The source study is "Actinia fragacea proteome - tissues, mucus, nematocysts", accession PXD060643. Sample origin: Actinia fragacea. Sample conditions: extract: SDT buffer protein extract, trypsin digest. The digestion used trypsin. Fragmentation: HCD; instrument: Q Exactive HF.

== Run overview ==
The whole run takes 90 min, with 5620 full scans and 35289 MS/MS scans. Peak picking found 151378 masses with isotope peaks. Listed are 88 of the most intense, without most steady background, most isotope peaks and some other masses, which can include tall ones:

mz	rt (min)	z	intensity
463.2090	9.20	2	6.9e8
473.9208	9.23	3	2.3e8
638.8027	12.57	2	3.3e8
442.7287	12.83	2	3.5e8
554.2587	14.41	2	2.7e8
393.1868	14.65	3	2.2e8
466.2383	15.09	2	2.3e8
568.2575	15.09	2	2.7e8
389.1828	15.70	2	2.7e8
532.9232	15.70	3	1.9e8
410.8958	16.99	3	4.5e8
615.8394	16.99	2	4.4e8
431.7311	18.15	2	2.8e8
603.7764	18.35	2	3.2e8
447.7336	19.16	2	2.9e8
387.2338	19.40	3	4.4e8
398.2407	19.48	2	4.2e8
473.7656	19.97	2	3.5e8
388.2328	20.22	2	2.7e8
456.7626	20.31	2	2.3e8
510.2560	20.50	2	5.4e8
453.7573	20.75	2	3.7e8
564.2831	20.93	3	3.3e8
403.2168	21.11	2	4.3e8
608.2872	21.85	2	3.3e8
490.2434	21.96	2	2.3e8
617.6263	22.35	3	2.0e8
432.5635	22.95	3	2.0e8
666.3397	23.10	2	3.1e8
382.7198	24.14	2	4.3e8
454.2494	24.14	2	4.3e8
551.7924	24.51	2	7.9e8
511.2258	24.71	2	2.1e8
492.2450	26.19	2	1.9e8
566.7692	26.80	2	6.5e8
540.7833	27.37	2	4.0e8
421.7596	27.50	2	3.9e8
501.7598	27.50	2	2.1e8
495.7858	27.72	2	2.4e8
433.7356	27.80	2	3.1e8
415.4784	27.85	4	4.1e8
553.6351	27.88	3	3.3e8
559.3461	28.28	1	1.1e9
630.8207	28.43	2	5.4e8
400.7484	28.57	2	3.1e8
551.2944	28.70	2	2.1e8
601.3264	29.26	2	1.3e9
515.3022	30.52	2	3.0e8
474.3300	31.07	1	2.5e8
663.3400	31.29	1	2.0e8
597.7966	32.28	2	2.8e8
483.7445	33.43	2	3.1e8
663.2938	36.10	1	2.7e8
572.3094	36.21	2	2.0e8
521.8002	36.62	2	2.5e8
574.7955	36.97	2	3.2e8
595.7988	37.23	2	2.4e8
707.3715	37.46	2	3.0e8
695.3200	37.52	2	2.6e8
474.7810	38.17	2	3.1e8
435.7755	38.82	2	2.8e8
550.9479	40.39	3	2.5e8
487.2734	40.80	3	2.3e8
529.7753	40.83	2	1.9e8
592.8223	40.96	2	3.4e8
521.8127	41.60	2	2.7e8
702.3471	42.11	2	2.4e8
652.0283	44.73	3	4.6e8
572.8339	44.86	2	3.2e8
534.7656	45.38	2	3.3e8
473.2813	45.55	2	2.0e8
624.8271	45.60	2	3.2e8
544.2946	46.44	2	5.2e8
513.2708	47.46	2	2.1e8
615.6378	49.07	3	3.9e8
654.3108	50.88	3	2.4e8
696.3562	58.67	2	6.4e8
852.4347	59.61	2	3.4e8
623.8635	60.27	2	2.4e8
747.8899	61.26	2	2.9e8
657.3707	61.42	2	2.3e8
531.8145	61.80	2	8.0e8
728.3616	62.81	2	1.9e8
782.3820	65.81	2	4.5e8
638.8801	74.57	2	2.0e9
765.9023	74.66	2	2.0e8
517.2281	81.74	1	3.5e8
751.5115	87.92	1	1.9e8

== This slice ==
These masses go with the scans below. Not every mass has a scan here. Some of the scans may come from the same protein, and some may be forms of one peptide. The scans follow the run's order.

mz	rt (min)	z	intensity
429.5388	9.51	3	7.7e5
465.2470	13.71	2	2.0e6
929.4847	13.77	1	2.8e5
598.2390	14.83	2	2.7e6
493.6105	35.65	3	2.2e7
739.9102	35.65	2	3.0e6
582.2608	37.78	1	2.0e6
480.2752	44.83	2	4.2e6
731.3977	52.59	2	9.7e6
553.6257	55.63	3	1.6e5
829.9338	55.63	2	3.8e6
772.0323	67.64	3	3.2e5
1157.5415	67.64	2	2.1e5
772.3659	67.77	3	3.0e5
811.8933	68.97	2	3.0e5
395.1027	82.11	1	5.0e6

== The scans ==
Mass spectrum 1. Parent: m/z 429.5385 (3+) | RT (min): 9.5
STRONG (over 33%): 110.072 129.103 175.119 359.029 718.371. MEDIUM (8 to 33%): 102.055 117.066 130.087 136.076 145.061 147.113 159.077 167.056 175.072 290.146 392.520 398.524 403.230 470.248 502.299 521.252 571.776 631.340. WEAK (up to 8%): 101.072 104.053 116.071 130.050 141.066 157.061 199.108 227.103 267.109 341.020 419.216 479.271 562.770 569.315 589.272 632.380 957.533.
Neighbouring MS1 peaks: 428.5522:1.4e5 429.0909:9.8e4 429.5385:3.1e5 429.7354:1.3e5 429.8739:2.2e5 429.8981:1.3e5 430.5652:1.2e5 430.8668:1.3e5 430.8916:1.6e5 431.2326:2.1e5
Rank 1: GSTGEHSEVIDR [0.99]
Source protein: Arginine kinase-like (LOC116308988, A0A6P8J6I9, Actinia tenebrosa)
Fragment ions: y6 718.37 | immonium H 110.07 | y1 175.12 | y3 403.23 | y4 502.30 | y9²⁺ 521.25 | y5 631.34 | y10²⁺ 571.78 | a2 117.07 | b2 145.06 | y2 290.15 | immonium E 102.06 | int TG 159.08 | int EH 267.11 | y7-H2O²⁺ 419.22 | int TG-H2O 141.07 | y10-H2O²⁺ 562.77

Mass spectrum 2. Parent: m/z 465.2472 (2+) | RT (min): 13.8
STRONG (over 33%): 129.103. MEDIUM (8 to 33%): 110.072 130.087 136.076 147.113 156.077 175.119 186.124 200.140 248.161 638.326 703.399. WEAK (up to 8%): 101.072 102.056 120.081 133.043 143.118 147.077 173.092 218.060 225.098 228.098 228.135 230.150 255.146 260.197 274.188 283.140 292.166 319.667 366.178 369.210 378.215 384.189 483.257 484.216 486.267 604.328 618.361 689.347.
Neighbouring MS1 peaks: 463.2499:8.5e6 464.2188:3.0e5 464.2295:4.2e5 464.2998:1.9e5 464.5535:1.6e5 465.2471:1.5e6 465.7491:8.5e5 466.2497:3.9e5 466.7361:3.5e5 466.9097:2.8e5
Rank 1: SSHTAWLK [0.99]
Source protein: a variant or close relative of Deleted in malignant brain tumors 1 protein-like (LOC116301324, A0A6P8IHA4, Actinia tenebrosa)
Fragment ions: y1-H2O 129.10 | y1 147.11 | immonium H 110.07 | y1-NH3 130.09 | y6²⁺ 378.22 | y2 260.20 | y5 618.36 | a2 147.08 | b5 484.22 | y6-H2O²⁺ 369.21

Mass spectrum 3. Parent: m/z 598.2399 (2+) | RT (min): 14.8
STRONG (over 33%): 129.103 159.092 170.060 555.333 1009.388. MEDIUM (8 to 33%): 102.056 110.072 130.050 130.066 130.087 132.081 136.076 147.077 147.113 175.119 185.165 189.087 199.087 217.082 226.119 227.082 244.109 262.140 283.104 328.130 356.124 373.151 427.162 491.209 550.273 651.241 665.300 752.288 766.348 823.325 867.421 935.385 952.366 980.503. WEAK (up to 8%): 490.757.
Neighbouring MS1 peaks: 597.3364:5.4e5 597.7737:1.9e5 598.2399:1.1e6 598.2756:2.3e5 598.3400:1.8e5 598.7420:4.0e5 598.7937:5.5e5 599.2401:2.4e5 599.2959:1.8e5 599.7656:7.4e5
Rank 1: WGEATC(+57.02)NDDK [0.99]
Source protein: a variant or close relative of Deleted in malignant brain tumors 1 protein-like (LOC116301324, A0A6P8IHA4, Actinia tenebrosa)
Fragment ions: immonium W 159.09 | y1-H2O 129.10 | y9 1009.39 | y7 823.33 | y6 752.29 | y5 651.24 | y1 147.11 | y2 262.14 | b2 244.11 | y8 952.37 | y4 491.21 | immonium E 102.06 | y1-NH3 130.09 | b3 373.15

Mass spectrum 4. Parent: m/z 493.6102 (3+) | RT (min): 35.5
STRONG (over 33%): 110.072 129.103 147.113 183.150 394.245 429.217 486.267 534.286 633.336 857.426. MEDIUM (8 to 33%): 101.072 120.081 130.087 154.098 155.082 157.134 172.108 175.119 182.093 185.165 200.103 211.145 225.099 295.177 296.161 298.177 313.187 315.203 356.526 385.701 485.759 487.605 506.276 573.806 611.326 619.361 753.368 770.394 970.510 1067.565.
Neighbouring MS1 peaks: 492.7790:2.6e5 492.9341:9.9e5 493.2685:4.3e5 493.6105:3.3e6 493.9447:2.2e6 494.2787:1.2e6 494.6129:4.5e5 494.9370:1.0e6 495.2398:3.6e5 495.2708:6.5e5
Rank 1: QALVPISHFGGGPAK [0.99]
Source protein: a variant or close relative of Deleted in malignant brain tumors 1 protein-like (LOC116301324, A0A6P8IHA4, Actinia tenebrosa)
Fragment ions: y11²⁺ 534.29 | y9 857.43 | int PI-CO 183.15 | y7 633.34 | y6 486.27 | immonium H 110.07 | b4-H2O 394.25 | y1-H2O 129.10 | y1 147.11 | y9²⁺ 429.22 | y1-NH3 130.09 | b2-H2O 182.09 | a2 172.11 | immonium F 120.08 | b3-NH3 296.16 | b3-H2O 295.18 | int GP 155.08 | y8 770.39 | int PI 211.15 | b12-H2O²⁺ 573.81 | y8²⁺ 385.70 | y11 1067.57 | a1 101.07 | y8-NH3 753.37 | b2 200.10 | b3 313.19 | y3-NH3 298.18 | int SH 225.10 | parent-H2O³⁺ 487.61 | y10 970.51 | y10²⁺ 485.76 | y3 315.20

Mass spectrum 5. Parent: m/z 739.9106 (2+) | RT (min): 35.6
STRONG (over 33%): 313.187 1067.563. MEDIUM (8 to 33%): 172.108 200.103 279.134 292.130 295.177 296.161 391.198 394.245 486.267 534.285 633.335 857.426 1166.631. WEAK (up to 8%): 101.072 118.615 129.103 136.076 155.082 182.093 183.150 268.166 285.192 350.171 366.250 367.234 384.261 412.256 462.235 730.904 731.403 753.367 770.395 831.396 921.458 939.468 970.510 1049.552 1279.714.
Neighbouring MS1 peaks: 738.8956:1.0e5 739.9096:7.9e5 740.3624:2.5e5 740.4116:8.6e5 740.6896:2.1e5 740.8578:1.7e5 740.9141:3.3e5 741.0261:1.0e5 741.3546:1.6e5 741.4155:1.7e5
The same neutral mass as scan 4, in a different charge state and at about the same time. Shared peaks include scan 4's b3, y6, y7, y8, y9, y10, y11 and y11²⁺.
Rank 1: QALVPISHFGGGPAK [0.99]
Source protein: a variant or close relative of Deleted in malignant brain tumors 1 protein-like (LOC116301324, A0A6P8IHA4, Actinia tenebrosa)
Fragment ions: y11 1067.56 | b3 313.19 | b2 200.10 | y11²⁺ 534.29 | y9 857.43 | b3-H2O 295.18 | b4-H2O 394.25 | b3-NH3 296.16 | y7 633.34 | y12 1166.63 | y6 486.27 | a2 172.11 | a3 285.19 | b2-H2O 182.09 | y8 770.40 | b4 412.26 | parent-NH3²⁺ 731.40 | y11-H2O 1049.55 | y8-NH3 753.37 | int GP 155.08 | y13 1279.71 | a4 384.26 | a1 101.07 | parent-H2O²⁺ 730.90 | y1-H2O 129.10 | y10 970.51

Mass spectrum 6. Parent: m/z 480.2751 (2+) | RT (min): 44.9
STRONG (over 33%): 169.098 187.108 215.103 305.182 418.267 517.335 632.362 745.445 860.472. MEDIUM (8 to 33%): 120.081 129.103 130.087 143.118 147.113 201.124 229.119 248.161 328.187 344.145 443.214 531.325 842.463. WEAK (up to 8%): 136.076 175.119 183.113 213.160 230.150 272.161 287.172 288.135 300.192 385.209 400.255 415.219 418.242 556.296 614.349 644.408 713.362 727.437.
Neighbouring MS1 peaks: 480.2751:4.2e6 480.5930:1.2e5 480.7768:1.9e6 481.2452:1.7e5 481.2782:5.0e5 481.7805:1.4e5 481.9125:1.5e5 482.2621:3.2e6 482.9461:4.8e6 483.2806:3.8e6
Rank 1: VDLDVLGTK [0.99]
Source protein: Amine oxidase (LOC116308554, A0A6P8JAX2, Actinia tenebrosa)
Fragment ions: y8 860.47 | y7 745.45 | b2 215.10 | a2 187.11 | y3 305.18 | y6 632.36 | y4 418.27 | y5 517.34 | int DLD 344.15 | y1-H2O 129.10 | y1 147.11 | b4 443.21 | b3 328.19 | y2 248.16 | y4-NH3²⁺ 201.12 | int DL 229.12 | y8-H2O 842.46 | y1-NH3 130.09 | y4-H2O 400.26 | y3-H2O 287.17 | y7-H2O 727.44 | a4 415.22 | y6-H2O 614.35 | y2-H2O 230.15 | int DVLG 385.21 | a3 300.19 | int VL 213.16 | int LGT 272.16

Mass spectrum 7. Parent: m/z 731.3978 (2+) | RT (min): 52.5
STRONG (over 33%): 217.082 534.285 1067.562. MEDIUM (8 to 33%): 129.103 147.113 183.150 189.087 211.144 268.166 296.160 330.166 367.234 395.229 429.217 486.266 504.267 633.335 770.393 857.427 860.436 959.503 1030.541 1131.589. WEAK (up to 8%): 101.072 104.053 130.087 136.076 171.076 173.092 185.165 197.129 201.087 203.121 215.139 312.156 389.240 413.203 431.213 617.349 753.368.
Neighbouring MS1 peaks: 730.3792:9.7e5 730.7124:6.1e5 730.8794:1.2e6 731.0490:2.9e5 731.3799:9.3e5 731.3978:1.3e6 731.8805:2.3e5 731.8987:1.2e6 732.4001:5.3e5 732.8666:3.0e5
Against scan 5, the neutral mass is about 17.03 Da lighter. The peaks in common include scan 5's y6, y7, y8, y9, y11 and y11²⁺. Moved by the same mass: scan 5's b3 to 296.16, b4 to 395.23.
Rank 1: (-17.03)-QALVPISHFGGGPAK [0.99]
Source protein: a variant or close relative of Deleted in malignant brain tumors 1 protein-like (LOC116301324, A0A6P8IHA4, Actinia tenebrosa)
Fragment ions: y11 1067.56 | y11²⁺ 534.29 | y9 857.43 | b3 296.16 | int PI-CO 183.15 | b9-NH3 959.50 | a4 367.23 | y7 633.34 | y1 147.11 | a3 268.17 | y6 486.27 | y8 770.39 | y1-H2O 129.10 | int PI 211.14 | y9²⁺ 429.22 | b4 395.23 | y8-NH3 753.37 | immonium Q 101.07 | int VP 197.13 | y1-NH3 130.09
Probably co-isolated: TDLTAVNELDLEK (2+), giving b2 217.08 | b3 330.17 | y3 389.24 | b4 431.21 | y4 504.27 | y5 617.35 | y7 860.44 | y9 1030.54 | y10 1131.59

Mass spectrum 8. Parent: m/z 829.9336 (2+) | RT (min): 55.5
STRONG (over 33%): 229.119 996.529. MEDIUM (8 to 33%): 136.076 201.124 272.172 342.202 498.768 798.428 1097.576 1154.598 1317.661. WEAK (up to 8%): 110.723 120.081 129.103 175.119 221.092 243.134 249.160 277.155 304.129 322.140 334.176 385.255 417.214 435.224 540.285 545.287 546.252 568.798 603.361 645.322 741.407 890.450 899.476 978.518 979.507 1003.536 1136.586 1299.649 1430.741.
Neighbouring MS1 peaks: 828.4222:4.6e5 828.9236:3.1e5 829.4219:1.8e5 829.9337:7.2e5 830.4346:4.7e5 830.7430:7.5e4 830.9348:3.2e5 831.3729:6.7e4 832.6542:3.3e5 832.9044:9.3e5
Rank 1: VELYGTPTGPVC(+57.02)LPR [0.99]
Source protein: Amine oxidase (LOC116308554, A0A6P8JAX2, Actinia tenebrosa)
Fragment ions: y9 996.53 | b2 229.12 | y11 1154.60 | b3 342.20 | y12 1317.66 | immonium Y 136.08 | y7 798.43 | y10 1097.58 | y9²⁺ 498.77 | a2 201.12 | y2 272.17 | int LY-CO 249.16 | y8 899.48 | y6 741.41 | y11-H2O 1136.59 | int LY 277.16 | y11-H2O²⁺ 568.80 | y13 1430.74 | y4 545.29 | int YGT-H2O 304.13 | y10-H2O²⁺ 540.29 | b6-H2O 645.32 | y1 175.12 | y12-H2O 1299.65 | int YG 221.09 | y9-H2O 978.52 | int LYGT 435.22 | int EL 243.13 | y3 385.26 | int LYG 334.18 | y9-NH3 979.51 | int YGT 322.14

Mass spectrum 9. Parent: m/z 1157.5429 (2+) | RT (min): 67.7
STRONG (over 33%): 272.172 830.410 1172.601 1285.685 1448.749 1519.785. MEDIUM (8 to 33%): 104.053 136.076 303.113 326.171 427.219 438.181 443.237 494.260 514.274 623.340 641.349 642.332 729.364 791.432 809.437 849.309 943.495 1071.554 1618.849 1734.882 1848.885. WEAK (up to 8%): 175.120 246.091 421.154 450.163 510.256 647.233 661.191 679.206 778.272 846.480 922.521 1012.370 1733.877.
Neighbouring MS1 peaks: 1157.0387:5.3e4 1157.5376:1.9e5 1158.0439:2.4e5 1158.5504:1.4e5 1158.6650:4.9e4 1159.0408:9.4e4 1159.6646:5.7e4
Rank 1: MNGYDDVAYITQITSQAGNPR [0.99]
Source protein: a variant or close relative of Deleted in malignant brain tumors 1 protein-like (LOC116301324, A0A6P8IHA4, Actinia tenebrosa)
Fragment ions: y11 1172.60 | y14 1519.79 | y13 1448.75 | y12 1285.69 | y8 830.41 | y2 272.17 | y10 1071.55 | y9 943.50 | y7 729.36 | y4 443.24 | y5 514.27 | b3 303.11 | y16 13C 1734.88 | y15 1618.85 | b8-NH3 849.31 | immonium Y 136.08 | y6 642.33 | immonium M 104.05 | b2 246.09 | b9-NH3 1012.37 | b6-NH3 679.21 | y16 1733.88 | y1 175.12 | b7-NH3 778.27 | int NGYD 450.16

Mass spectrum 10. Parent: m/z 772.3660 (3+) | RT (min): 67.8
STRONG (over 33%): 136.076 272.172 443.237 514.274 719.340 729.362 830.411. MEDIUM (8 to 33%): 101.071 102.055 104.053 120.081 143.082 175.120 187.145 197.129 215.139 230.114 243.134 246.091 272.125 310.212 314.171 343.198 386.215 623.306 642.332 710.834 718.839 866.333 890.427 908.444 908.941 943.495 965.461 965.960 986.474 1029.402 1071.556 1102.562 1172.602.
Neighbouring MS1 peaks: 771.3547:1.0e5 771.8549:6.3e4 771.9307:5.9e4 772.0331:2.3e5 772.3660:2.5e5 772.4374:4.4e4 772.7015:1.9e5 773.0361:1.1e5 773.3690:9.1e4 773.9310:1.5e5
Rank 1: MNGYDDVAYITQITSQAGNPR at M+1 [0.99]
Source protein: a variant or close relative of Deleted in malignant brain tumors 1 protein-like (LOC116301324, A0A6P8IHA4, Actinia tenebrosa)
Fragment ions: y8 830.41 | immonium Y 136.08 | y2 272.17 | y7 729.36 | y4 443.24 | y5 514.27 | y9 943.50 | int TQ 230.11 | int IT 215.14 | int IT-H2O 197.13 | y6 642.33 | b9 1029.40 | y11 1172.60 | immonium M 104.05 | y10 1071.56 | immonium Q 101.07 | b8 866.33 | y1 175.12 | b2 246.09 | y3 386.22 | int ITQ 343.20 | int IT-CO 187.15

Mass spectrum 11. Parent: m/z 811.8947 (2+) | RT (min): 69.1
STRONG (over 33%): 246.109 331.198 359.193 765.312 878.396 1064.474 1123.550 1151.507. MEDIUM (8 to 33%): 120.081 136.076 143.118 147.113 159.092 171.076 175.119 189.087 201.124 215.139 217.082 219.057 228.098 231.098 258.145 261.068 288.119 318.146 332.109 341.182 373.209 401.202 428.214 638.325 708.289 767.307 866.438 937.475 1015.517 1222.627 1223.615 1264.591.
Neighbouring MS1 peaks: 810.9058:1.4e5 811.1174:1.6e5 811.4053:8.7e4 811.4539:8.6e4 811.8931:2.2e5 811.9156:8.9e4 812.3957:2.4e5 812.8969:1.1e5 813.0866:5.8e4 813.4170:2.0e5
Rank 1: TSGLISWLGNMQC(+57.02)R [0.99]
Source protein: a variant or close relative of Deleted in malignant brain tumors 1 protein-like (LOC116301324, A0A6P8IHA4, Actinia tenebrosa)
Fragment ions: y9 1151.51 | y6 765.31 | y7 878.40 | a4 331.20 | b4 359.19 | y8 1064.47 | b3 246.11 | y10 1264.59 | b3-H2O 228.10 | immonium W 159.09 | int IS 201.12 | b2 189.09 | int SGL 258.15 | y1 175.12 | b4-H2O 341.18 | y5 708.29 | b2-H2O 171.08

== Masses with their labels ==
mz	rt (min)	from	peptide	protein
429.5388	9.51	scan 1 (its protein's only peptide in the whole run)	GSTGEHSEVIDR	Arginine kinase-like (A0A6P8J6I9) (rests on one peptide)
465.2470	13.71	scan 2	SSHTAWLK	a variant or close relative of Deleted in malignant brain tumors 1 protein-like (A0A6P8IHA4)
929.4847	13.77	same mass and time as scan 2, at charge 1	SSHTAWLK	a variant or close relative of Deleted in malignant brain tumors 1 protein-like (A0A6P8IHA4)
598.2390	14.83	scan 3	WGEATC(+57.02)NDDK	a variant or close relative of Deleted in malignant brain tumors 1 protein-like (A0A6P8IHA4)
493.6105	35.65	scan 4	QALVPISHFGGGPAK	a variant or close relative of Deleted in malignant brain tumors 1 protein-like (A0A6P8IHA4)
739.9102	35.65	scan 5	QALVPISHFGGGPAK	a variant or close relative of Deleted in malignant brain tumors 1 protein-like (A0A6P8IHA4)
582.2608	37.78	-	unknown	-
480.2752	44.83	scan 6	VDLDVLGTK	Amine oxidase (A0A6P8JAX2)
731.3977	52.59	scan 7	(-17.03)-QALVPISHFGGGPAK	a variant or close relative of Deleted in malignant brain tumors 1 protein-like (A0A6P8IHA4)
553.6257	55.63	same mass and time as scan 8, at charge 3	VELYGTPTGPVC(+57.02)LPR	Amine oxidase (A0A6P8JAX2)
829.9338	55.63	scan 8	VELYGTPTGPVC(+57.02)LPR	Amine oxidase (A0A6P8JAX2)
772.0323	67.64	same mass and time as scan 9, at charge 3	MNGYDDVAYITQITSQAGNPR	a variant or close relative of Deleted in malignant brain tumors 1 protein-like (A0A6P8IHA4)
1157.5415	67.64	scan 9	MNGYDDVAYITQITSQAGNPR	a variant or close relative of Deleted in malignant brain tumors 1 protein-like (A0A6P8IHA4)
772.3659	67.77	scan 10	MNGYDDVAYITQITSQAGNPR at M+1	a variant or close relative of Deleted in malignant brain tumors 1 protein-like (A0A6P8IHA4)
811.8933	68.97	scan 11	TSGLISWLGNMQC(+57.02)R	a variant or close relative of Deleted in malignant brain tumors 1 protein-like (A0A6P8IHA4)
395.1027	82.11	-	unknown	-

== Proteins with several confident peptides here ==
- Scans 2, 3, 4, 5, 7, 9, 10 and 11: 5 peptides of Deleted in malignant brain tumors 1 protein-like (LOC116301324, A0A6P8IHA4, Actinia tenebrosa) or of its close relatives.
- Scans 6 and 8: 2 peptides of Amine oxidase (LOC116308554, A0A6P8JAX2, Actinia tenebrosa). These scans cover residues 185-193 and 392-406 of its 419 residues.